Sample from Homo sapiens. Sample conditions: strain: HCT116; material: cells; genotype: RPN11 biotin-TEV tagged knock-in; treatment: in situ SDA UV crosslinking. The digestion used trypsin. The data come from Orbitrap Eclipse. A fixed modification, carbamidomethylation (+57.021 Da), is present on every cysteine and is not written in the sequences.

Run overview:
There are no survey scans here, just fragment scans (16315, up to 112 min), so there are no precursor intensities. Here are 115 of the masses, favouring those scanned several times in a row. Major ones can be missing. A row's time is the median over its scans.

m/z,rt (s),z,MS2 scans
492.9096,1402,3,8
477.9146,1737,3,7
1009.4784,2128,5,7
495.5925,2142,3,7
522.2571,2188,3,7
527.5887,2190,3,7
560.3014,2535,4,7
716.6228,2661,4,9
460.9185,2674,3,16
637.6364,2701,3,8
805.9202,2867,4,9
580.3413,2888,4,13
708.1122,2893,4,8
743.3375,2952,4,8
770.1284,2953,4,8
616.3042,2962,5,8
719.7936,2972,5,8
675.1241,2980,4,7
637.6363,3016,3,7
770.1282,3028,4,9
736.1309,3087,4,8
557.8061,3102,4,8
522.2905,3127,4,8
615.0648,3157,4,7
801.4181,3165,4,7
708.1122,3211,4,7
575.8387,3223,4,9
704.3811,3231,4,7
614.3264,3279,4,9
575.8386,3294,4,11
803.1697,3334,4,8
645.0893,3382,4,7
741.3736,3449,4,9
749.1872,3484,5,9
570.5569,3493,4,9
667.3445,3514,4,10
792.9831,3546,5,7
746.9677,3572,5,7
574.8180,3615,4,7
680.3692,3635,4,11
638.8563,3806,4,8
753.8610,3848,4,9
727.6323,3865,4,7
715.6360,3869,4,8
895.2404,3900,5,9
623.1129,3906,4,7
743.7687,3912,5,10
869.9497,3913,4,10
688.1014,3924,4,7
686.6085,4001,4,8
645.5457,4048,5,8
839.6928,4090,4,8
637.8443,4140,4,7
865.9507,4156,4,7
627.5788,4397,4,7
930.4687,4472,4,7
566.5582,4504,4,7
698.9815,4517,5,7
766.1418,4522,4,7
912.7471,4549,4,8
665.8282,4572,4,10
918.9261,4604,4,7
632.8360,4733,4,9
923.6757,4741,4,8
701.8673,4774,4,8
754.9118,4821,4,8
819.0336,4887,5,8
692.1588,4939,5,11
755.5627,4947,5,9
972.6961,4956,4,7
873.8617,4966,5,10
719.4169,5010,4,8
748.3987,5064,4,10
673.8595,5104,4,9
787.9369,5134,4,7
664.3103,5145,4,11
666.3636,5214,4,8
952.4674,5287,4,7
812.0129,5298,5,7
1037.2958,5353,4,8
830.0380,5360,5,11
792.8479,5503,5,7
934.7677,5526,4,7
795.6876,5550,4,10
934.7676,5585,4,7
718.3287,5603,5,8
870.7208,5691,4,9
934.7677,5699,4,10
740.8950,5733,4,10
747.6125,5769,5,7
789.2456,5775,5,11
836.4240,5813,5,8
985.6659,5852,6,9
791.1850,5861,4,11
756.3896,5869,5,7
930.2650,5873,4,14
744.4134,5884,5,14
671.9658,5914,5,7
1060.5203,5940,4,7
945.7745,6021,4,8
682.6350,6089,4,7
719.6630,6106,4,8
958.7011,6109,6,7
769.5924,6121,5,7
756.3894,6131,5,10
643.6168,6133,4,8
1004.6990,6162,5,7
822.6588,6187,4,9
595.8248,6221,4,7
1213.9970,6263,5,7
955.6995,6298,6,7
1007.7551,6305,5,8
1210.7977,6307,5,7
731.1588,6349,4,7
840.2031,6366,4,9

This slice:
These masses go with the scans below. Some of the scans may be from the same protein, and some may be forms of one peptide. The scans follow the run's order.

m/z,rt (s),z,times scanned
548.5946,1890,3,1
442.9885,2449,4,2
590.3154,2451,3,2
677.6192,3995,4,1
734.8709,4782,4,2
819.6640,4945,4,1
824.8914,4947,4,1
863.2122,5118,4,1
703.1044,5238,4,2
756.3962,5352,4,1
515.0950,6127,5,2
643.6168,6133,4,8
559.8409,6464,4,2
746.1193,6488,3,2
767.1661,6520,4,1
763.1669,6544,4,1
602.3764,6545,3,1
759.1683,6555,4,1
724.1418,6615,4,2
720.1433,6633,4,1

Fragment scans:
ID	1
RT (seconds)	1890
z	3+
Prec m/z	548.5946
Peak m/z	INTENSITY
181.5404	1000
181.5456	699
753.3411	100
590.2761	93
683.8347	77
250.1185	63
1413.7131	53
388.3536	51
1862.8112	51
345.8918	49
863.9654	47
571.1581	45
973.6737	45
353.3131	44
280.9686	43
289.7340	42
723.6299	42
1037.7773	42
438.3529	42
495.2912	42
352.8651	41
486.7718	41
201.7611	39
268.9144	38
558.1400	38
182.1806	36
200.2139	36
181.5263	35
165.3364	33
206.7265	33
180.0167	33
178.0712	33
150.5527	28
Peptide: NYLHYSLYDQAEK [90%]
Source protein: 26S proteasome non-ATPase regulatory subunit 3 (PSMD3, O43242)
Labelled peaks:
753.3411 → y6
590.2761 → y5
683.8347 → y11++
250.1185 → a2

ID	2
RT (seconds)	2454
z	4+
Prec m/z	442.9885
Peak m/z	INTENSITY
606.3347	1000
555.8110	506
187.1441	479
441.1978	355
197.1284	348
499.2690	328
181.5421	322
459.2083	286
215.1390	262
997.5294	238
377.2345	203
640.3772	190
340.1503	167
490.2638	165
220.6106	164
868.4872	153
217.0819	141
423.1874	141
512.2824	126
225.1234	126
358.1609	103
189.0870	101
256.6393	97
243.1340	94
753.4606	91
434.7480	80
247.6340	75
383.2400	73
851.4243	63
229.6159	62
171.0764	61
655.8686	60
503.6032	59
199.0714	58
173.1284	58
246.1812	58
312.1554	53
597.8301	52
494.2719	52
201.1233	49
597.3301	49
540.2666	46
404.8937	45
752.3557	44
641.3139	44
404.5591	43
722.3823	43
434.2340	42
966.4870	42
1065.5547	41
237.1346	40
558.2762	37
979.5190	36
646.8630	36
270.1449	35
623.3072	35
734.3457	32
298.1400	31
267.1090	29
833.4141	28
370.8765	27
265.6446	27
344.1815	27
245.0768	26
Peptide: ELDTVTLEDIKEHVK [99%]
Source protein: 26S proteasome non-ATPase regulatory subunit 3 (PSMD3, O43242)
Labelled peaks:
606.3347 → y10++
555.8110 → y9++
441.1978 → b4-H2O
499.2690 → y8++
459.2083 → b4
215.1390 → a2
997.5294 → y8
377.2345 → y6++
640.3772 → y5
340.1503 → b3-H2O
490.2638 → y8-H2O++
868.4872 → y7
217.0819 → int DT
512.2824 → y4
225.1234 → b2-H2O
358.1609 → b3
189.0870 → int DT-CO
243.1340 → b2
753.4606 → y6
434.7480 → y7++
383.2400 → y3
655.8686 → y11++
199.0714 → int DT-H2O
173.1284 → int TV-CO
246.1812 → y2
597.8301 → y10-H2O++ 13C
494.2719 → y4-H2O
201.1233 → int TV
597.3301 → y10-H2O++
540.2666 → b5-H2O
404.8937 → y10+++ 13C
641.3139 → b6-H2O
404.5591 → y10+++
237.1346 → int HV
558.2762 → b5
979.5190 → y8-H2O
646.8630 → y11-H2O++
267.1090 → int EH
370.8765 → y9+++
344.1815 → int TLE
245.0768 → int ED

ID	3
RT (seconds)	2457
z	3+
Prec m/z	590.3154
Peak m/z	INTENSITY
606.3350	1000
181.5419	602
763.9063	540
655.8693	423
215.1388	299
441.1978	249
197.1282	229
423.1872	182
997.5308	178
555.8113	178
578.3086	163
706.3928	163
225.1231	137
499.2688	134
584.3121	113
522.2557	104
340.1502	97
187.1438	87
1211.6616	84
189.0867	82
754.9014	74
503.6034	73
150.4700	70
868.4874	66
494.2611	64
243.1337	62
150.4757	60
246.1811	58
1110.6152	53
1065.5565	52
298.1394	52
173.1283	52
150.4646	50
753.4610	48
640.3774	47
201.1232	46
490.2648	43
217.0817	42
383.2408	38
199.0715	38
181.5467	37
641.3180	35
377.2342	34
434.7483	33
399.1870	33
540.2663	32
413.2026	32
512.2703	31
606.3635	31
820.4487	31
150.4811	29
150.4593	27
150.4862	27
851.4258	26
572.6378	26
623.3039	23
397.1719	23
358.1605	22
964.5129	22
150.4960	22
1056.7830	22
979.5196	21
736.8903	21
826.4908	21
The same neutral mass as scan 2, at another charge and at about the same time. Recurring here: that scan's y6++, y7, y7++, y8, y8++, y9++, y10++ and y11++.
Peptide: ELDTVTLEDIKEHVK [99%]
Source protein: 26S proteasome non-ATPase regulatory subunit 3 (PSMD3, O43242)
Labelled peaks:
606.3350 → y10++
763.9063 → y13++
655.8693 → y11++
215.1388 → a2
441.1978 → b4-H2O
997.5308 → y8
555.8113 → y9++
706.3928 → y12++
225.1231 → b2-H2O
499.2688 → y8++
584.3121 → prec-H2O+++
340.1502 → b3-H2O
1211.6616 → y10
189.0867 → int DT-CO
754.9014 → y13-H2O++
868.4874 → y7
243.1337 → b2
246.1811 → y2
1110.6152 → y9
173.1283 → int TV-CO
753.4610 → y6
640.3774 → y5
201.1232 → int TV
490.2648 → y8-H2O++
217.0817 → int DT
383.2408 → y3
199.0715 → int DT-H2O
641.3180 → b6-H2O
377.2342 → y6++
434.7483 → y7++
540.2663 → b5-H2O
820.4487 → y14++
358.1605 → b3
979.5196 → y8-H2O

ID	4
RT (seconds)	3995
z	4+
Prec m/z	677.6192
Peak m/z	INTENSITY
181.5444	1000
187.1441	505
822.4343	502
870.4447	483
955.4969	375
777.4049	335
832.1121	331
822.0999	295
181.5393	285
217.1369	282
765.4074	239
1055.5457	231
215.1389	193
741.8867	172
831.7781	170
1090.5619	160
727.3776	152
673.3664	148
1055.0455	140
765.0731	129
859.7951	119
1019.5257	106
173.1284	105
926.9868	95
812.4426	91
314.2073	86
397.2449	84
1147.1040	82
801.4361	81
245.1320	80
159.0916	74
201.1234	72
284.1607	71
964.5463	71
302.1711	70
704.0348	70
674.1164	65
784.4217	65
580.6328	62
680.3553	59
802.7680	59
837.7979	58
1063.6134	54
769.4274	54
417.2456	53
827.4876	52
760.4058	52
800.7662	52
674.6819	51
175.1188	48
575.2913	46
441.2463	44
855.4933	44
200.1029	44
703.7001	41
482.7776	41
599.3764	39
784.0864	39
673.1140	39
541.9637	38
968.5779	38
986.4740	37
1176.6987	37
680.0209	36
Peptide: TLSLLAAQGLWAQTSVLHREDLER [99%]
Source protein: NACHT, LRR and PYD domains-containing protein 2 (NLRP2, Q9NX02)
Labelled peaks:
187.1441 → a2
870.4447 → y14++
955.4969 → y16++
777.4049 → y13++
832.1121 → y22+++ 13C
765.4074 → y20+++ 13C
1055.5457 → y18++ 13C
215.1389 → b2
741.8867 → y12++
831.7781 → y22+++
1090.5619 → y19++
727.3776 → y19+++
673.3664 → prec-NH3++++
1055.0455 → y18++
765.0731 → y20+++
1019.5257 → y17++
173.1284 → int LS-CO
926.9868 → y15++
314.2073 → int LSL
397.2449 → b4-H2O
1147.1040 → y20++
159.0916 → imm W
201.1234 → int LS
284.1607 → b3-H2O
302.1711 → b3
704.0348 → y18+++ 13C
580.6328 → y14+++
680.3553 → y17+++ 13C
802.7680 → y21+++
417.2456 → y3
175.1188 → y1
855.4933 → b9
200.1029 → int AQ
703.7001 → y18+++
599.3764 → b6
673.1140 → prec-H2O++++
968.5779 → b10
680.0209 → y17+++

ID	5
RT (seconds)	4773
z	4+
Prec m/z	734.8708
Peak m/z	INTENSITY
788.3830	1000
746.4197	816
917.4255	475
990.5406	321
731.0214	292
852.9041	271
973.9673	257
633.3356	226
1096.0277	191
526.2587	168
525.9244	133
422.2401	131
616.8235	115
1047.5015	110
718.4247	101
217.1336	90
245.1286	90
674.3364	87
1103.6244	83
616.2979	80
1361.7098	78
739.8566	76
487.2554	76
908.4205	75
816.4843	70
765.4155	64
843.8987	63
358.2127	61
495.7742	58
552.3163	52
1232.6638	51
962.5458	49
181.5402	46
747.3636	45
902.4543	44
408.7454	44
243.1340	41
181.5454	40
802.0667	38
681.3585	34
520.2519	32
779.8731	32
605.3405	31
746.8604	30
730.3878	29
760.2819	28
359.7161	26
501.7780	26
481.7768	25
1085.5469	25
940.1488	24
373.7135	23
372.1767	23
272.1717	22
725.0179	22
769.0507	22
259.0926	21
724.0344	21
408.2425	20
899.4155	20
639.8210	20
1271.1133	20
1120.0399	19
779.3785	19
Peptide: TRDFLLPFLEEPMDTEADLQFRPR [99%]
Source protein: 26S proteasome non-ATPase regulatory subunit 3 (PSMD3, O43242)
Labelled peaks:
788.3830 → y13++
746.4197 → b6
917.4255 → y15++
990.5406 → b8
731.0214 → y18+++
973.9673 → y16++
633.3356 → b5
1096.0277 → y18++
526.2587 → y13+++ 13C
525.9244 → y13+++
422.2401 → b7++
616.8235 → y10++
1047.5015 → y17++
718.4247 → a6
217.1336 → int PF-CO
245.1286 → int PF
674.3364 → y11++
1103.6244 → b9
616.2979 → int PFLEE
1361.7098 → b11
739.8566 → y12++
487.2554 → int PFLE
908.4205 → y15-H2O++
816.4843 → y6
358.2127 → int LPF
495.7742 → b8++
552.3163 → b9++
1232.6638 → b10
962.5458 → a8
408.7454 → y6++
243.1340 → int LE
681.3585 → b11++
520.2519 → b4
779.8731 → y13-NH3++
605.3405 → a5
501.7780 → y8++
373.7135 → b6++
372.1767 → int LEE
272.1717 → y2
259.0926 → int EE
779.3785 → y13-H2O++

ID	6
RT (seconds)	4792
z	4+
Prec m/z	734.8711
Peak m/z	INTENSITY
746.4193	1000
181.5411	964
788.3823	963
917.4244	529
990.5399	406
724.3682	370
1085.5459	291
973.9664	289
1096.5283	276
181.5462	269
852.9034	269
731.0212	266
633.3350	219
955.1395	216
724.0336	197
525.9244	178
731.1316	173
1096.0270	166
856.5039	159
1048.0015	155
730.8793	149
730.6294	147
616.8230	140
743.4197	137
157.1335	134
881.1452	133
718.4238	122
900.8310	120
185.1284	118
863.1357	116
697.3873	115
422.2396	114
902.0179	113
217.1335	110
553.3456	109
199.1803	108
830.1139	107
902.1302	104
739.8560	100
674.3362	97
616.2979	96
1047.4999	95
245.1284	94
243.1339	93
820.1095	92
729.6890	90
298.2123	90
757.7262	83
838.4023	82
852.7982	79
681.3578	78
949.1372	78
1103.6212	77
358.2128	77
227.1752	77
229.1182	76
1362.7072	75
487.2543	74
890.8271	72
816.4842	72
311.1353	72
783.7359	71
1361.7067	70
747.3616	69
The same precursor as scan 5 and at about the same time. The peaks in common include that scan's y12++, y13++, y13+++, y15++, y16++, y17++, y18++ and y18+++.
Peptide: TRDFLLPFLEEPMDTEADLQFRPR [90%]
Source protein: 26S proteasome non-ATPase regulatory subunit 3 (PSMD3, O43242)
Labelled peaks:
746.4193 → b6
788.3823 → y13++
917.4244 → y15++
990.5399 → b8
973.9664 → y16++
1096.5283 → y18++ 13C
731.0212 → y18+++
633.3350 → b5
525.9244 → y13+++
1096.0270 → y18++
1048.0015 → y17++ 13C
616.8230 → y10++
718.4238 → a6
422.2396 → b7++
217.1335 → int PF-CO
199.1803 → int LL-CO
739.8560 → y12++
674.3362 → y11++
616.2979 → int PFLEE
1047.4999 → y17++
245.1284 → int PF
243.1339 → int LE
681.3578 → b11++
1103.6212 → b9
358.2128 → int LPF
227.1752 → int LL
229.1182 → int DL
1362.7072 → b11 13C
487.2543 → int PFLE
816.4842 → y6
1361.7067 → b11

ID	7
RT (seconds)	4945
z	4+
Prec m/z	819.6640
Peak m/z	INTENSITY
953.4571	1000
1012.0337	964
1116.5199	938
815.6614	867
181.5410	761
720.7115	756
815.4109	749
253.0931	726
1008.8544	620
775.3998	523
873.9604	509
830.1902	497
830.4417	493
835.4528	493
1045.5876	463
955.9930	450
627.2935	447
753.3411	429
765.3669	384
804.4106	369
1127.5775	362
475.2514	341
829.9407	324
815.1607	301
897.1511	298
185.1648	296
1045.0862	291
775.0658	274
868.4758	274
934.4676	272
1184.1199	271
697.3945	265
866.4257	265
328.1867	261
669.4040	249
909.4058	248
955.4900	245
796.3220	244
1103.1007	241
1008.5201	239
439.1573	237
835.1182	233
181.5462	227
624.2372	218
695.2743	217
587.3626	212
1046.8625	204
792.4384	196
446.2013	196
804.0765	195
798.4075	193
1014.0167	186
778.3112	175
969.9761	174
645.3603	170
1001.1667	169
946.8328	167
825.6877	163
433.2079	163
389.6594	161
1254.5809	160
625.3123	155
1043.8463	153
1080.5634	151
Peptide: HDADGQATLLNLLLRN[+0.9840]YLHYSLYDQAEK [98%]
Source protein: 26S proteasome non-ATPase regulatory subunit 3 (PSMD3, O43242)
Labelled peaks:
953.4571 → y8
1012.0337 → b18++
1116.5199 → y9
815.6614 → prec-NH3++++ 13C
720.7115 → b19+++
815.4109 → prec-NH3++++
253.0931 → b2
1008.8544 → y26+++ 13C
775.3998 → b20+++ 13C
873.9604 → b16++
955.9930 → b17++ 13C
627.2935 → y10++
753.3411 → y6
765.3669 → y12++
804.4106 → b21+++ 13C
1127.5775 → y18++
475.2514 → y4
815.1607 → prec-H2O++++
775.0658 → b20+++
934.4676 → b24+++
1184.1199 → y19++
866.4257 → y7
909.4058 → b9
955.4900 → b17++
796.3220 → b8
1008.5201 → y26+++
439.1573 → b4
624.2372 → b6
695.2743 → b7
1046.8625 → y27+++
446.2013 → b9-H2O++
804.0765 → b21+++
1014.0167 → y16++
778.3112 → b8-H2O
389.6594 → b8-H2O++
625.3123 → b12++
1043.8463 → b27+++
1080.5634 → b19++

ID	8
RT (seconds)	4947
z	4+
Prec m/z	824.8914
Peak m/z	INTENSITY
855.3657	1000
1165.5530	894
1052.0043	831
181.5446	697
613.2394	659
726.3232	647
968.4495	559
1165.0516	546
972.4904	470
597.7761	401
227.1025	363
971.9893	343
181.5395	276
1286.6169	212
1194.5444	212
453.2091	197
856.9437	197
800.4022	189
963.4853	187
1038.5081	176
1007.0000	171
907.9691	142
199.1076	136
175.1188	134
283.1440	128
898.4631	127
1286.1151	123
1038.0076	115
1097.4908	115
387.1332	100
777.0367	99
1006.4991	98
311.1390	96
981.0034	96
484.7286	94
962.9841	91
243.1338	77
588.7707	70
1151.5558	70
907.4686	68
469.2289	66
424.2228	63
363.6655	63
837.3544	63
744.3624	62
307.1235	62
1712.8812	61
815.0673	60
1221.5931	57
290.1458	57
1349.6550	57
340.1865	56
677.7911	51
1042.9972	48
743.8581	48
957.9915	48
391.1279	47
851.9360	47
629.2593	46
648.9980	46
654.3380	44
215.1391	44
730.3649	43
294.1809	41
Peptide: YFLLCHSSLLDHLLTECPEIEICYDR [99%]
Source protein: Protein mono-ADP-ribosyltransferase PARP14 (PARP14, Q460N5)
Labelled peaks:
855.3657 → y6
1165.5530 → b19++ 13C
1052.0043 → b17++
613.2394 → y4
726.3232 → y5
968.4495 → y7
1165.0516 → b19++
972.4904 → b16++ 13C
597.7761 → y9++
227.1025 → int PE
971.9893 → b16++
1286.6169 → b21++ 13C
1194.5444 → y9
453.2091 → y3
856.9437 → b14++
800.4022 → b13++
963.4853 → b16-H2O++ 13C
907.9691 → b15++ 13C
199.1076 → int PE-CO
175.1188 → y1
283.1440 → a2
898.4631 → b15-H2O++
1286.1151 → b21++
1097.4908 → y8
387.1332 → int ECP
777.0367 → b19+++
311.1390 → b2
484.7286 → y7++
962.9841 → b16-H2O++
243.1338 → int EI
588.7707 → y9-H2O++
907.4686 → b15++
469.2289 → int PEIE
424.2228 → b3
363.6655 → y5++
837.3544 → y6-H2O
744.3624 → b12++ 13C
307.1235 → y4++
1712.8812 → b14
1221.5931 → b20++
290.1458 → y2
1349.6550 → b11
340.1865 → int PEI
677.7911 → y10++
1042.9972 → b17-H2O++
743.8581 → b12++
391.1279 → int TEC
215.1391 → int LT

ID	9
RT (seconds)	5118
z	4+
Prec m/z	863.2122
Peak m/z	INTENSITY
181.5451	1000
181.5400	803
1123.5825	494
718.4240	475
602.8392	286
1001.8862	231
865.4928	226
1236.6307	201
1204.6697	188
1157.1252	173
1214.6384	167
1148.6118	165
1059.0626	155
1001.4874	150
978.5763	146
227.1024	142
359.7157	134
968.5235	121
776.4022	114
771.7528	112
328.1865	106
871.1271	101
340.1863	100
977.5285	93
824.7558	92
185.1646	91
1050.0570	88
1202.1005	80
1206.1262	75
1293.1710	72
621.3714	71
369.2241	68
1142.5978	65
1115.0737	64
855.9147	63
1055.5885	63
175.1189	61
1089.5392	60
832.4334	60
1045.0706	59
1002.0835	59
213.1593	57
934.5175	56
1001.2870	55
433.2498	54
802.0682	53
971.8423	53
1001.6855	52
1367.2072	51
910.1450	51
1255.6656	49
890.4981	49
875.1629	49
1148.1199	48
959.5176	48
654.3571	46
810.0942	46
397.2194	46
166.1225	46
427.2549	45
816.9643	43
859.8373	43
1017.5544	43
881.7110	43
Peptide: FPIRLEGLVLTHQQFSSYEPELFPGLIYR [90%]
Source protein: TATA-box-binding protein (TBP, P20226) (or a close relative)
Labelled peaks:
1123.5825 → b19++
718.4240 → y6
602.8392 → y10++
865.4928 → y7
1236.6307 → b21++
1204.6697 → y10
1059.0626 → b18++
978.5763 → y8
359.7157 → y6++
968.5235 → b17-H2O++
340.1863 → int PEL
977.5285 → b17++
824.7558 → b21+++
1050.0570 → b18-H2O++
1293.1710 → b22++
621.3714 → y5
1115.0737 → b19-NH3++
175.1189 → y1
433.2498 → y7++
890.4981 → b15++
816.9643 → b14++

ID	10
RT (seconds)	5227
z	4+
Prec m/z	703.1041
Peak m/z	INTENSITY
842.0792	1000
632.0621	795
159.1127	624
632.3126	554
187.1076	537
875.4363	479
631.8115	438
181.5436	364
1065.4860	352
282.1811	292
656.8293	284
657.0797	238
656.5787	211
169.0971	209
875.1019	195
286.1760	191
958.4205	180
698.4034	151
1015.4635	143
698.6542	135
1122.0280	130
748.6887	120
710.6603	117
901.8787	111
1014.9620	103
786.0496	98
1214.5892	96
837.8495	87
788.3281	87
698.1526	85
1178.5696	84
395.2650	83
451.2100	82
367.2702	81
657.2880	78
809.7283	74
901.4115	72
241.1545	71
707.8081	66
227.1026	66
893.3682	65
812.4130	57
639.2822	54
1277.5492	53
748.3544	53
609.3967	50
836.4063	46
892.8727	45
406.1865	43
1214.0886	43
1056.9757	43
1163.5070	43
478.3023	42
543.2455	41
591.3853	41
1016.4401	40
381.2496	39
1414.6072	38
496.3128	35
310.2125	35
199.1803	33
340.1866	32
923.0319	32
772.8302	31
Peptide: SVVPALITLLQMEHNFDIMNHACR [99%]
Source protein: E3 ubiquitin-protein ligase TRIP12 (TRIP12, Q14669)
Labelled peaks:
842.0792 → y21+++
632.0621 → y21++++ 13C
159.1127 → a2
632.3126 → y21++++ 13C2
187.1076 → b2
875.4363 → y22+++ 13C
631.8115 → y21++++
1065.4860 → y17++
282.1811 → int PAL
656.8293 → y22++++ 13C
657.0797 → y22++++ 13C2
656.5787 → y22++++
169.0971 → b2-H2O
875.1019 → y22+++
286.1760 → b3
958.4205 → y15++
1015.4635 → y16++ 13C
1122.0280 → y18++
748.6887 → y18+++ 13C
710.6603 → y17+++
901.8787 → y14++
1014.9620 → y16++
786.0496 → y19+++
1214.5892 → y20++ 13C
837.8495 → y13++
788.3281 → y6
1178.5696 → y19++
395.2650 → int PALI
451.2100 → y7++
657.2880 → y5
809.7283 → y20+++
901.4115 → y7
707.8081 → y11++
893.3682 → y14-NH3++
639.2822 → y10++
1277.5492 → y10
748.3544 → y18+++
609.3967 → int PALITL
892.8727 → y14-H2O++
406.1865 → y3
1214.0886 → y20++
1056.9757 → y17-NH3++
1163.5070 → y9
543.2455 → y4
1016.4401 → y8
381.2496 → int VPAL
1414.6072 → y11
496.3128 → int PALIT

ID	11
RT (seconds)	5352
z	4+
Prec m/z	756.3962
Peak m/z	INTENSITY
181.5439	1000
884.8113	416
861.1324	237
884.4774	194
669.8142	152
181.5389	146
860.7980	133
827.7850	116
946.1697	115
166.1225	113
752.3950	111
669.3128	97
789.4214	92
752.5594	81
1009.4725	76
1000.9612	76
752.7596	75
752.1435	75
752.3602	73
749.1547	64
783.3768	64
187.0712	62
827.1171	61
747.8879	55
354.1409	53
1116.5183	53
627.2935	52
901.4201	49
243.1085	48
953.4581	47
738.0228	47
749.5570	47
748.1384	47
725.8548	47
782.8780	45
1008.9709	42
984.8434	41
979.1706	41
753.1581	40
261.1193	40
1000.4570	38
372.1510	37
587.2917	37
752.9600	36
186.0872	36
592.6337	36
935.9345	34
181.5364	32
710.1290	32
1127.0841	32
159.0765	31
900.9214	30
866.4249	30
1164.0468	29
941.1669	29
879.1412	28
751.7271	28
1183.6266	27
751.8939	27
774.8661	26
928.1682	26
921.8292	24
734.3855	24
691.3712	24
Compared with scan 7, this peptide measures about 253.07 Da lighter. Shared peaks include scan 7's y7, y8, y9 and y10++.
Peptide: ADGQATLLNLLLRNYLHYSLYDQAEK [90%]
Source protein: 26S proteasome non-ATPase regulatory subunit 3 (PSMD3, O43242)
Labelled peaks:
884.8113 → y22+++ 13C
861.1324 → y21+++ 13C
884.4774 → y22+++
860.7980 → y21+++
946.1697 → y24+++
752.3950 → b8-H2O
789.4214 → y19+++
752.1435 → prec-NH3++++
187.0712 → b2
827.1171 → y20+++
354.1409 → b4-H2O
1116.5183 → y9
627.2935 → y10++
953.4581 → y8
372.1510 → b4
1127.0841 → y18++
159.0765 → a2
866.4249 → y7
751.7271 → y18+++
1183.6266 → y19++
751.8939 → prec-H2O++++

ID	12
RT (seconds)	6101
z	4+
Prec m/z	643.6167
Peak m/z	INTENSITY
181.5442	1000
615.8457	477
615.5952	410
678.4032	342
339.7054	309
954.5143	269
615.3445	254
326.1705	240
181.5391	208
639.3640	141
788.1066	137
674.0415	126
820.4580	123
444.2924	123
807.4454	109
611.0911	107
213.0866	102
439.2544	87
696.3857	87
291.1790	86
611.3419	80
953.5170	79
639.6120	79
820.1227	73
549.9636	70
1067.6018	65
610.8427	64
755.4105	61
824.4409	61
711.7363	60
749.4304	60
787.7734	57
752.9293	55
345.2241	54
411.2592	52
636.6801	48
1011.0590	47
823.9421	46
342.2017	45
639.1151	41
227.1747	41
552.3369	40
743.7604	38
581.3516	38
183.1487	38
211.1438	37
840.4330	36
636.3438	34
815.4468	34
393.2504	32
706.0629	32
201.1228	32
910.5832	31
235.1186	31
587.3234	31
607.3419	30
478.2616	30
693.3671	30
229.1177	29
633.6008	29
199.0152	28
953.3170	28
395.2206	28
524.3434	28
Peptide: LPDLIIFLHTLNNIFEPHVAVR [99%]
Source protein: Small ribosomal subunit protein uS2m (MRPS2, Q9Y399)
Labelled peaks:
615.8457 → y21++++ 13C2
615.5952 → y21++++ 13C
678.4032 → y6
339.7054 → y6++
954.5143 → y8
615.3445 → y21++++
326.1705 → b3
639.3640 → prec-NH3++++
788.1066 → y20+++ 13C
674.0415 → y17+++
820.4580 → y21+++ 13C
444.2924 → y4
807.4454 → y7
213.0866 → int PD
439.2544 → b4
291.1790 → y5++
639.6120 → prec-NH3++++ 13C
820.1227 → y21+++
1067.6018 → y9
755.4105 → y13++
824.4409 → y14++ 13C
711.7363 → y18+++
749.4304 → y19+++
787.7734 → y20+++
752.9293 → b13++
345.2241 → y3
411.2592 → a4
636.6801 → y16+++ 13C
823.9421 → y14++
342.2017 → int DLI
639.1151 → prec-H2O++++
227.1747 → int LI
552.3369 → b5
581.3516 → y5
183.1487 → a2
211.1438 → b2
636.3438 → y16+++
201.1228 → int DL-CO
235.1186 → int PH
587.3234 → y15+++
229.1177 → int DL
395.2206 → y7-H2O++
524.3434 → a5

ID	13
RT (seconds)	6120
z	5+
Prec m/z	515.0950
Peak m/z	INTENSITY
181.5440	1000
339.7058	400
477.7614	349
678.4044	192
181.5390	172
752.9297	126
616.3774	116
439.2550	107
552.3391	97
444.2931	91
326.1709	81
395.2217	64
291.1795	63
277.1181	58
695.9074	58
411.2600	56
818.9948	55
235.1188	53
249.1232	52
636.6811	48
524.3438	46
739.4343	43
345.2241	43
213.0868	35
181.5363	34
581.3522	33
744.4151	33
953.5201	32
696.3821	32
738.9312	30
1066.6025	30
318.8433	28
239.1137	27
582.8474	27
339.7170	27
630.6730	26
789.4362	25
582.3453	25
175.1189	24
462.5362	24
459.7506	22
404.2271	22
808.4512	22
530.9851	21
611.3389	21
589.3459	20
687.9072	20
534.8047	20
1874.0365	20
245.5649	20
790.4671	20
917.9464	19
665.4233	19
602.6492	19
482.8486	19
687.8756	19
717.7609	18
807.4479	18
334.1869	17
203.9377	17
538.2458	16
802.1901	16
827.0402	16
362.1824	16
The same neutral mass as scan 12, at another charge and at about the same time. Shared peaks include that scan's b13++, y3, y4, y5, y5++, y6, y6++ and y7.
Peptide: LPDLIIFLHTLNNIFEPHVAVR [99%]
Source protein: Small ribosomal subunit protein uS2m (MRPS2, Q9Y399)
Labelled peaks:
339.7058 → y6++
477.7614 → y8++
678.4044 → y6
752.9297 → b13++
439.2550 → b4
552.3391 → b5
444.2931 → y4
326.1709 → b3
395.2217 → y7-H2O++
291.1795 → y5++
277.1181 → int FE
695.9074 → b12++
411.2600 → a4
235.1188 → int PH
249.1232 → int FE-CO
524.3438 → a5
345.2241 → y3
213.0868 → int PD
581.3522 → y5
744.4151 → b13-NH3++
696.3821 → y12-NH3++
318.8433 → y8+++
239.1137 → int HT
582.8474 → b10++ 13C
789.4362 → y7-H2O
582.3453 → b10++
175.1189 → y1
404.2271 → y7++
665.4233 → b6
807.4479 → y7
334.1869 → int PHV

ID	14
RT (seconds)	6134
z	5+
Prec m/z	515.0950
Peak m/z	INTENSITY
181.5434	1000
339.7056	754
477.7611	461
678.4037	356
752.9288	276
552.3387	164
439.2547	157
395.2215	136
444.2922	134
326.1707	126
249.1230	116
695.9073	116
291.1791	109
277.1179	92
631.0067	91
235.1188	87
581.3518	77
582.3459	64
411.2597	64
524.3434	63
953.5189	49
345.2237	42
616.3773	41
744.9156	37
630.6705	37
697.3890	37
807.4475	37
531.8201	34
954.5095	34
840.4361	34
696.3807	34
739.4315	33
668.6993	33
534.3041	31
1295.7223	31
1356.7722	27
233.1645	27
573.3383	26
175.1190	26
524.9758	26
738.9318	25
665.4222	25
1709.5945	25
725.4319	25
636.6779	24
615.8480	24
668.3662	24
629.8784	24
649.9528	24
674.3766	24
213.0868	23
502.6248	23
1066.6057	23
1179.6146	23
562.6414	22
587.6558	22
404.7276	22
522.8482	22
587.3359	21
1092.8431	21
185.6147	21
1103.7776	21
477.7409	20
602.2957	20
Same precursor as scan 13 and at about the same time. Recurring here: that scan's y3, y4, y5, y5++, y6, y6++, y7 and y8++.
Peptide: LPDLIIFLHTLNNIFEPHVAVR [99%]
Source protein: Small ribosomal subunit protein uS2m (MRPS2, Q9Y399)
Labelled peaks:
339.7056 → y6++
477.7611 → y8++
678.4037 → y6
752.9288 → b13++
552.3387 → b5
439.2547 → b4
395.2215 → y7-H2O++
444.2922 → y4
326.1707 → b3
249.1230 → int FE-CO
695.9073 → b12++
291.1791 → y5++
277.1179 → int FE
235.1188 → int PH
581.3518 → y5
582.3459 → b10++
411.2597 → a4
524.3434 → a5
345.2237 → y3
807.4475 → y7
531.8201 → b9++
954.5095 → y8
696.3807 → y12-NH3++
534.3041 → y9++
573.3383 → b10-H2O++
175.1190 → y1
665.4222 → b6
629.8784 → b11-H2O++
213.0868 → int PD

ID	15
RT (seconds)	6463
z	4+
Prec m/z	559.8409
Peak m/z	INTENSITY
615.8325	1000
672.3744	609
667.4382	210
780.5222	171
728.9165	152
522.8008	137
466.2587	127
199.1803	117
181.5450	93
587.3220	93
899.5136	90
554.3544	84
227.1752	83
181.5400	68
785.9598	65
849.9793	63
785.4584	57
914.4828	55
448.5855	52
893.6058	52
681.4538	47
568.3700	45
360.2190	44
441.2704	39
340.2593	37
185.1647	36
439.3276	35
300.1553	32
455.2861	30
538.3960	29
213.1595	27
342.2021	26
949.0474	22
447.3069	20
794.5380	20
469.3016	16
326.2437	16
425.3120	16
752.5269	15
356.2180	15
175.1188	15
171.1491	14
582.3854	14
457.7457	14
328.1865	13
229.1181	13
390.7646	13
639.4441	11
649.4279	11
Peptide: LLIVVELLLGEIPDRLQFR [99%]
Source protein: 26S proteasome non-ATPase regulatory subunit 3 (PSMD3, O43242)
Labelled peaks:
615.8325 → y10++
672.3744 → y11++
667.4382 → b6
780.5222 → b7
728.9165 → y12++
522.8008 → y8++
466.2587 → y7++
199.1803 → a2
587.3220 → y9++
899.5136 → y15++
227.1752 → b2
785.9598 → y13++ 13C
849.9793 → y14++
785.4584 → y13++
914.4828 → y7-NH3
448.5855 → y11+++
893.6058 → b8
360.2190 → y5++
441.2704 → int IVVE
340.2593 → b3
185.1647 → int IV-CO
439.3276 → b4
300.1553 → int LGE
455.2861 → int VELL
538.3960 → b5
213.1595 → int IV
342.2021 → int VEL
949.0474 → y16++
469.3016 → int ELLL
326.2437 → int LIV
425.3120 → int LIVV
752.5269 → a7
356.2180 → int ELL
175.1188 → y1
457.7457 → y7-NH3++
328.1865 → int VVE
229.1181 → int VE
639.4441 → a6
649.4279 → b6-H2O

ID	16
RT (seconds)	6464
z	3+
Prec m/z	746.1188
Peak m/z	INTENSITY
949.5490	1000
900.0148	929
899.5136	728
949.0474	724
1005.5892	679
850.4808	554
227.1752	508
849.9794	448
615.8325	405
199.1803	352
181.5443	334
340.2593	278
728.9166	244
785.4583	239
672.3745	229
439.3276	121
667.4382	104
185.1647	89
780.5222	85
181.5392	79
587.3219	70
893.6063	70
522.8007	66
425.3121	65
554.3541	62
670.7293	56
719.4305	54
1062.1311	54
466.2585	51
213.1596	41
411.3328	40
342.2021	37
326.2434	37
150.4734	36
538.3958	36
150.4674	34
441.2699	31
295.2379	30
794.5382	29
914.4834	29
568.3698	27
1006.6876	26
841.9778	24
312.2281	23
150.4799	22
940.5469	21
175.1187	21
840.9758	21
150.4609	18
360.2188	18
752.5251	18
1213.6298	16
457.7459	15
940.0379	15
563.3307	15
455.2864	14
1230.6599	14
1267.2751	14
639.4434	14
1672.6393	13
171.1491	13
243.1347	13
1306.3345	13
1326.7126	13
Same neutral mass as scan 15, at another charge and at about the same time. The peaks in common include that scan's y9++, y10++, y11++, y12++, y13++, y14++, y15++ and y16++.
Peptide: LLIVVELLLGEIPDRLQFR [99%]
Source protein: 26S proteasome non-ATPase regulatory subunit 3 (PSMD3, O43242)
Labelled peaks:
949.5490 → y16++ 13C
900.0148 → y15++ 13C
899.5136 → y15++
949.0474 → y16++
1005.5892 → y17++
850.4808 → y14++ 13C
227.1752 → b2
849.9794 → y14++
615.8325 → y10++
199.1803 → a2
340.2593 → b3
728.9166 → y12++
785.4583 → y13++
672.3745 → y11++
439.3276 → b4
667.4382 → b6
185.1647 → int IV-CO
780.5222 → b7
587.3219 → y9++
893.6063 → b8
522.8007 → y8++
425.3121 → int LIVV
670.7293 → y17+++
719.4305 → y5
1062.1311 → y18++
466.2585 → y7++
213.1596 → int IV
411.3328 → a4
342.2021 → int VEL
326.2434 → int LIV
538.3958 → b5
441.2699 → int IVVE
914.4834 → y7-NH3
1006.6876 → b9
312.2281 → int IVV
940.5469 → y16-H2O++ 13C
175.1187 → y1
840.9758 → y14-H2O++
360.2188 → y5++
752.5251 → a7
1213.6298 → y10-NH3
457.7459 → y7-NH3++
940.0379 → y16-H2O++
563.3307 → y4
455.2864 → int VELL
1230.6599 → y10
639.4434 → a6
243.1347 → int EL
1326.7126 → y11-NH3

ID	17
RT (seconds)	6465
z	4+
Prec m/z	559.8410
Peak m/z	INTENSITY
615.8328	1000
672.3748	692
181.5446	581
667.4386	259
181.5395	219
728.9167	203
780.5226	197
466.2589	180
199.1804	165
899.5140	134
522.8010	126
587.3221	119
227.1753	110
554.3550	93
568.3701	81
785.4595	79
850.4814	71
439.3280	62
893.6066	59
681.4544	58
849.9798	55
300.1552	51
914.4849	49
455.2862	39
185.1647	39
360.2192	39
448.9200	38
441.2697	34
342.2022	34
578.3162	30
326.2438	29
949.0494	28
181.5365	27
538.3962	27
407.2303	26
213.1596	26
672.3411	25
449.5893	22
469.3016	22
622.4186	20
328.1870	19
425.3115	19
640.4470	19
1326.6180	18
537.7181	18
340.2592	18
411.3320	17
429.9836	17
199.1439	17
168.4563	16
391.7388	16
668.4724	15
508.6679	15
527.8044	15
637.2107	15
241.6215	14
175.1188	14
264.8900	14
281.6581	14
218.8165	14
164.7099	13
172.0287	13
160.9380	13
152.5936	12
The same neutral mass as scan 16, at another charge and at about the same time. The peaks in common include scan 16's y9++, y10++, y11++, y12++, y13++, y14++, y15++ and y16++.
Peptide: LLIVVELLLGEIPDRLQFR [99%]
Source protein: 26S proteasome non-ATPase regulatory subunit 3 (PSMD3, O43242)
Labelled peaks:
615.8328 → y10++
672.3748 → y11++
667.4386 → b6
728.9167 → y12++
780.5226 → b7
466.2589 → y7++
199.1804 → a2
899.5140 → y15++
522.8010 → y8++
587.3221 → y9++
227.1753 → b2
785.4595 → y13++
850.4814 → y14++ 13C
439.3280 → b4
893.6066 → b8
849.9798 → y14++
300.1552 → int LGE
914.4849 → y7-NH3
455.2862 → int VELL
185.1647 → int IV-CO
360.2192 → y5++
441.2697 → int IVVE
342.2022 → int VEL
578.3162 → y9-H2O++
326.2438 → int LIV
949.0494 → y16++
538.3962 → b5
213.1596 → int IV
469.3016 → int ELLL
328.1870 → int VVE
425.3115 → int LIVV
340.2592 → b3
411.3320 → a4
199.1439 → int VV
175.1188 → y1

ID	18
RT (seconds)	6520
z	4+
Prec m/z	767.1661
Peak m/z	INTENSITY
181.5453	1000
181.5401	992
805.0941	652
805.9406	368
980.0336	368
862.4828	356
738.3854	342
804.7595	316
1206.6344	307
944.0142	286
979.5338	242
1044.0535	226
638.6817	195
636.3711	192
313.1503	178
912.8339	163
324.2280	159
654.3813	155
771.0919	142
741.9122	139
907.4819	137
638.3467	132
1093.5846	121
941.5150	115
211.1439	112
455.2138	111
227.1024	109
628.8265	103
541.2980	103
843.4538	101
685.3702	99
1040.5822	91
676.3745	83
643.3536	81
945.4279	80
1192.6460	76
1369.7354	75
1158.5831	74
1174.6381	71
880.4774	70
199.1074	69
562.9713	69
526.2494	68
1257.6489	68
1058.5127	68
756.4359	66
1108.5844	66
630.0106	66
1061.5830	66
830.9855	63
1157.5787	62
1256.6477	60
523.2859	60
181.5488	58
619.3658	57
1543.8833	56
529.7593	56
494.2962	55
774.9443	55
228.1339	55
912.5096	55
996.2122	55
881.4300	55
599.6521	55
Peptide: AASTPLLPEVEAYLQLLVVIFM[+15.9949]M[+15.9949]NSKR [99%]
Source protein: 26S proteasome non-ATPase regulatory subunit 3 (PSMD3, O43242)
Labelled peaks:
805.0941 → y20+++ 13C
805.9406 → y13++
862.4828 → y14++
804.7595 → y20+++
1206.6344 → y20++
944.0142 → y15++
1044.0535 → y17++
636.3711 → b7-H2O
313.1503 → b4-H2O
324.2280 → int PLL
654.3813 → b7
741.9122 → y12++
1093.5846 → y18++
455.2138 → int PEVE
628.8265 → y10++
541.2980 → b6
685.3702 → y11++
945.4279 → y7
1192.6460 → y10-CH4SO
1369.7354 → y11
1158.5831 → y9 13C
1174.6381 → y20-CH4SO++
880.4774 → b9
526.2494 → int PEVEA
1257.6489 → y10 13C
1058.5127 → y8
1108.5844 → b11
1061.5830 → y18-CH4SO++
1157.5787 → y9
1256.6477 → y10
523.2859 → b6-H2O
529.7593 → y8++
881.4300 → y7-CH4SO
Another precursor seems to contribute: HAFEIIHLLTGENPLQVLVNAIINSGPR/4 at m/z 767.18, with y6 643.3536, y7 756.4359, y9 941.5150, y10 1040.5822

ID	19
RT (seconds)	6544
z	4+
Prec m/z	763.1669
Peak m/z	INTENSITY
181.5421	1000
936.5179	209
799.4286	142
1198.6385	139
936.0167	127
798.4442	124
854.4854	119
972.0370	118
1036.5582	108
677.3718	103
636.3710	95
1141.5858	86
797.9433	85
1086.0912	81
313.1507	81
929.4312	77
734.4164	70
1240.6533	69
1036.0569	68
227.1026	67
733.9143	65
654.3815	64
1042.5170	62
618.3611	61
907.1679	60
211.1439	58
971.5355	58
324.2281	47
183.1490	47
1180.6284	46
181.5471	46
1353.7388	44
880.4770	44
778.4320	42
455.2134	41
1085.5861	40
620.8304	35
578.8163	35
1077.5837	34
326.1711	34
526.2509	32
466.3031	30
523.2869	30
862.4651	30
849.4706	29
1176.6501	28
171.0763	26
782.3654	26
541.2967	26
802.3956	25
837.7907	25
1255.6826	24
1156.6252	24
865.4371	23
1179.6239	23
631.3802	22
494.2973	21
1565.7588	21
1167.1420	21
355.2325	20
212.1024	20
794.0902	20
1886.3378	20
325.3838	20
Relative to scan 18, the neutral mass is about 16.00 Da lighter. Shared peaks include scan 18's b6, b7 and b9. Shifted by that mass, divided by the ion's charge: that scan's y7 to 929.4312, y8 to 1042.5170, y9 to 1141.5858, y10 to 1240.6533, y10++ to 620.8304.
Peptide: AASTPLLPEVEAYLQLLVVIFMM[+15.9949]NSKR [65%] or AASTPLLPEVEAYLQLLVVIFM[+15.9949]MNSKR [35%]
Too few site-determining ions to place the modification firmly.
Source protein: 26S proteasome non-ATPase regulatory subunit 3 (PSMD3, O43242)
Labelled peaks, assuming the first:
936.5179 → y15++ 13C
799.4286 → y20+++
1198.6385 → y20++
936.0167 → y15++
798.4442 → y13++ 13C
854.4854 → y14++
972.0370 → y16++ 13C
1036.5582 → y17++ 13C
677.3718 → y11++
636.3710 → b7-H2O
1141.5858 → y9
797.9433 → y13++
1086.0912 → y18++ 13C
313.1507 → b4-H2O
929.4312 → y7
734.4164 → y12++ 13C
1240.6533 → y10
1036.0569 → y17++
227.1026 → int PE
733.9143 → y12++
654.3815 → b7
1042.5170 → y8
907.1679 → y23+++
211.1439 → int PL
971.5355 → y16++
324.2281 → int PLL
183.1490 → int PL-CO
1353.7388 → y11
880.4770 → b9
455.2134 → int PEVE
1085.5861 → y18++
620.8304 → y10++
1077.5837 → y9-CH4SO
326.1711 → int PEV
526.2509 → int PEVEA
523.2869 → b6-H2O
862.4651 → b9-H2O
1176.6501 → y10-CH4SO
782.3654 → y6
541.2967 → b6
865.4371 → y7-CH4SO
1179.6239 → b12
355.2325 → int LQL
212.1024 → b3-H2O

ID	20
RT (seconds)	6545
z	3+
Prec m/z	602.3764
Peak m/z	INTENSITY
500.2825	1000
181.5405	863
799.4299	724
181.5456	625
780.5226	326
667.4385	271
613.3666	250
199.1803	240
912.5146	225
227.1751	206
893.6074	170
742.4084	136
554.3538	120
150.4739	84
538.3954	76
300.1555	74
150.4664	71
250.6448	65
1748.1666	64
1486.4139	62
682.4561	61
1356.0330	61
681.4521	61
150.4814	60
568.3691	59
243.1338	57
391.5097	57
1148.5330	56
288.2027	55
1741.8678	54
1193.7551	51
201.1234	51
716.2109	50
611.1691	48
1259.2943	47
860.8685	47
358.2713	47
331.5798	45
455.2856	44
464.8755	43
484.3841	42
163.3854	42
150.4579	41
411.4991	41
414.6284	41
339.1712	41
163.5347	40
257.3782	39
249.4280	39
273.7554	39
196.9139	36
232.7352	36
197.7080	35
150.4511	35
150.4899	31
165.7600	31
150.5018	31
Against scan 15, the neutral mass is about 431.23 Da lighter. Recurring here: that scan's b2, b5, b6, b7 and b8. Moved by the same mass, divided by the ion's charge: that scan's y7++ to 250.6448 (y4++ here).
Peptide: LLIVVELLLGEIPDRL [99%]
Source protein: 26S proteasome non-ATPase regulatory subunit 3 (PSMD3, O43242)
Labelled peaks:
500.2825 → y4
799.4299 → y7
780.5226 → b7
667.4385 → b6
613.3666 → y5
199.1803 → a2
912.5146 → y8
227.1751 → b2
893.6074 → b8
742.4084 → y6
538.3954 → b5
300.1555 → int LGE
250.6448 → y4++
243.1338 → int EL
288.2027 → y2
455.2856 → int VELL

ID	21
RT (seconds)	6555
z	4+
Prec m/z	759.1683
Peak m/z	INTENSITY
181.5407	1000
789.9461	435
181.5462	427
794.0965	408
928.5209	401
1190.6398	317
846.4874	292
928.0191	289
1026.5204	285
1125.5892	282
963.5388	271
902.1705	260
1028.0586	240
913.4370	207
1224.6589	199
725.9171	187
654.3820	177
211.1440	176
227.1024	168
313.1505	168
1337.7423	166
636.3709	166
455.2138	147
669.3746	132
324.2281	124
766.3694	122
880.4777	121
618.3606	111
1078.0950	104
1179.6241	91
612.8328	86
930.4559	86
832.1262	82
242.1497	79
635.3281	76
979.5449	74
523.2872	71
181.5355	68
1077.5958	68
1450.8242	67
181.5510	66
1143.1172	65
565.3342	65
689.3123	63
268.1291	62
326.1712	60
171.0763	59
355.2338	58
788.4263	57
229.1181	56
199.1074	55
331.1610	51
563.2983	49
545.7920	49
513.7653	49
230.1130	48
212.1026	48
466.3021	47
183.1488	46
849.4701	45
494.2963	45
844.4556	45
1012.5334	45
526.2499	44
Compared with scan 18, this peptide measures about 31.99 Da lighter. The peaks in common include scan 18's b7 and b9. Moved by the same mass, divided by the ion's charge: scan 18's y7 to 913.4370, y8 to 1026.5204, y8++ to 513.7653, y9 to 1125.5892, y10 to 1224.6589.
Peptide: AASTPLLPEVEAYLQLLVVIFMMNSKR [99%]
Source protein: 26S proteasome non-ATPase regulatory subunit 3 (PSMD3, O43242)
Labelled peaks:
789.9461 → y13++
794.0965 → y20+++
928.5209 → y15++ 13C
1190.6398 → y20++
846.4874 → y14++
928.0191 → y15++
1026.5204 → y8
1125.5892 → y9
963.5388 → y16++
1028.0586 → y17++
913.4370 → y7
1224.6589 → y10
725.9171 → y12++
654.3820 → b7
211.1440 → int PL
227.1024 → int PE
313.1505 → b4-H2O
1337.7423 → y11
636.3709 → b7-H2O
455.2138 → int PEVE
669.3746 → y11++
324.2281 → int PLL
766.3694 → y6
880.4777 → b9
1078.0950 → y18++ 13C
1179.6241 → b12
612.8328 → y10++
242.1497 → int LQ
635.3281 → y5
979.5449 → b10
523.2872 → b6-H2O
1077.5958 → y18++
1450.8242 → y12
689.3123 → int PEVEAY
326.1712 → int PEV
355.2338 → int LQL
229.1181 → int EV
199.1074 → int TP
331.1610 → b4
563.2983 → y9++
513.7653 → y8++
230.1130 → b3
212.1026 → b3-H2O
183.1488 → int PL-CO
526.2499 → int PEVEA

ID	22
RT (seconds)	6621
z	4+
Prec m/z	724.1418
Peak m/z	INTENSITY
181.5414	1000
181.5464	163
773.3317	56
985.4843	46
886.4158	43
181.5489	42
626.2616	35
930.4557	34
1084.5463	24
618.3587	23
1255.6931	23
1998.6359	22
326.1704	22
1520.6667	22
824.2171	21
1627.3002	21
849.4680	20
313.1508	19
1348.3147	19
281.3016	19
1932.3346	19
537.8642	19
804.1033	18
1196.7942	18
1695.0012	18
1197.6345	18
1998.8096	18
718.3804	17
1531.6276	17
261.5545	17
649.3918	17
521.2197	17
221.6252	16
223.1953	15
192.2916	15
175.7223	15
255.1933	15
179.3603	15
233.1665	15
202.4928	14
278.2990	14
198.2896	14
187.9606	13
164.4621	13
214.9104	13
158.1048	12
Peptide: AASTPLLPEVEAYLQLLVVIFMM[+15.9949]NSK [30%] or AASTPLLPEVEAYLQLLVVIFM[+15.9949]MNSK [25%]
Too few site-determining ions to place the modification firmly.
Source protein: 26S proteasome non-ATPase regulatory subunit 3 (PSMD3, O43242), if the peptide is right
Labelled peaks, assuming the first:
773.3317 → y6
985.4843 → y8
886.4158 → y7
626.2616 → y5
1084.5463 → y9
313.1508 → b4-H2O
1197.6345 → y10

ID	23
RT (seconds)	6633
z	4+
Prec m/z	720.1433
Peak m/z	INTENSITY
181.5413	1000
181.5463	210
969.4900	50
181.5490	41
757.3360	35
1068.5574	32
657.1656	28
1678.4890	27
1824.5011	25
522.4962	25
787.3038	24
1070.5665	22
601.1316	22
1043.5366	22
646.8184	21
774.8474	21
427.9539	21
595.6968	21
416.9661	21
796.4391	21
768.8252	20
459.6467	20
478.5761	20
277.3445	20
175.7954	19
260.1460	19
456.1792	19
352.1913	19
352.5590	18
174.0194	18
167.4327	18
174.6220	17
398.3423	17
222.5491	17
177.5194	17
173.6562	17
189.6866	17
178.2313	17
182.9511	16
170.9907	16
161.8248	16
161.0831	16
Compared with scan 21, this peptide measures about 156.10 Da lighter. Shifted by that mass: that scan's y7 to 757.3360 (y6 here), y9 to 969.4900 (y8 here), y10 to 1068.5574 (y9 here).
Peptide: AASTPLLPEVEAYLQLLVVIFMMNSK [60%]
Source protein: 26S proteasome non-ATPase regulatory subunit 3 (PSMD3, O43242), if the peptide is right
Labelled peaks:
969.4900 → y8
757.3360 → y6
1068.5574 → y9

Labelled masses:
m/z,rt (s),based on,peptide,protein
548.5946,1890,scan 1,NYLHYSLYDQAEK,PSMD3
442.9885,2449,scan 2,ELDTVTLEDIKEHVK,PSMD3
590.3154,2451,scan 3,ELDTVTLEDIKEHVK,PSMD3
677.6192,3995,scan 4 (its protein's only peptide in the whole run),TLSLLAAQGLWAQTSVLHREDLER,NLRP2 (rests on one peptide)
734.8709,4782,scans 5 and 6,TRDFLLPFLEEPMDTEADLQFRPR,PSMD3
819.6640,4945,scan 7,HDADGQATLLNLLLRN[+0.9840]YLHYSLYDQAEK,PSMD3
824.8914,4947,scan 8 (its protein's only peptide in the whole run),YFLLCHSSLLDHLLTECPEIEICYDR,PARP14 (rests on one peptide)
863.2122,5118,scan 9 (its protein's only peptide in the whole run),FPIRLEGLVLTHQQFSSYEPELFPGLIYR,TBP (or a close relative) (rests on one peptide)
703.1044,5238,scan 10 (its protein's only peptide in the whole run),SVVPALITLLQMEHNFDIMNHACR,TRIP12 (rests on one peptide)
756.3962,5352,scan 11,ADGQATLLNLLLRNYLHYSLYDQAEK,PSMD3
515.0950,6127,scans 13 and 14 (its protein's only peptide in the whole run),LPDLIIFLHTLNNIFEPHVAVR,MRPS2 (rests on one peptide)
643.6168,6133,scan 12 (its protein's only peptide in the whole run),LPDLIIFLHTLNNIFEPHVAVR,MRPS2 (rests on one peptide)
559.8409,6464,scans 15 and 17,LLIVVELLLGEIPDRLQFR,PSMD3
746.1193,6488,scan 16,LLIVVELLLGEIPDRLQFR,PSMD3
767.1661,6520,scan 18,AASTPLLPEVEAYLQLLVVIFM[+15.9949]M[+15.9949]NSKR,PSMD3
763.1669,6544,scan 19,AASTPLLPEVEAYLQLLVVIFMM[+15.9949]NSKR (site uncertain),PSMD3
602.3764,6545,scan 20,LLIVVELLLGEIPDRL,PSMD3
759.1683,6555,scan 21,AASTPLLPEVEAYLQLLVVIFMMNSKR,PSMD3
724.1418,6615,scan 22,AASTPLLPEVEAYLQLLVVIFMM[+15.9949]NSK (only a guess),"PSMD3, if the peptide is right"
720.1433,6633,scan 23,AASTPLLPEVEAYLQLLVVIFMMNSK (uncertain),"PSMD3, if the peptide is right"

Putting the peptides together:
- Scans 1, 2, 3, 5, 6, 7, 11, 15, 16, 17, 18, 19, 20 and 21: 8 peptides of 26S proteasome non-ATPase regulatory subunit 3 (PSMD3, O43242). These scans cover residues 66-80, 127-150, 154-180, 242-269 and 331-349 of its 534 residues. Scans 22 and 23 may belong here too.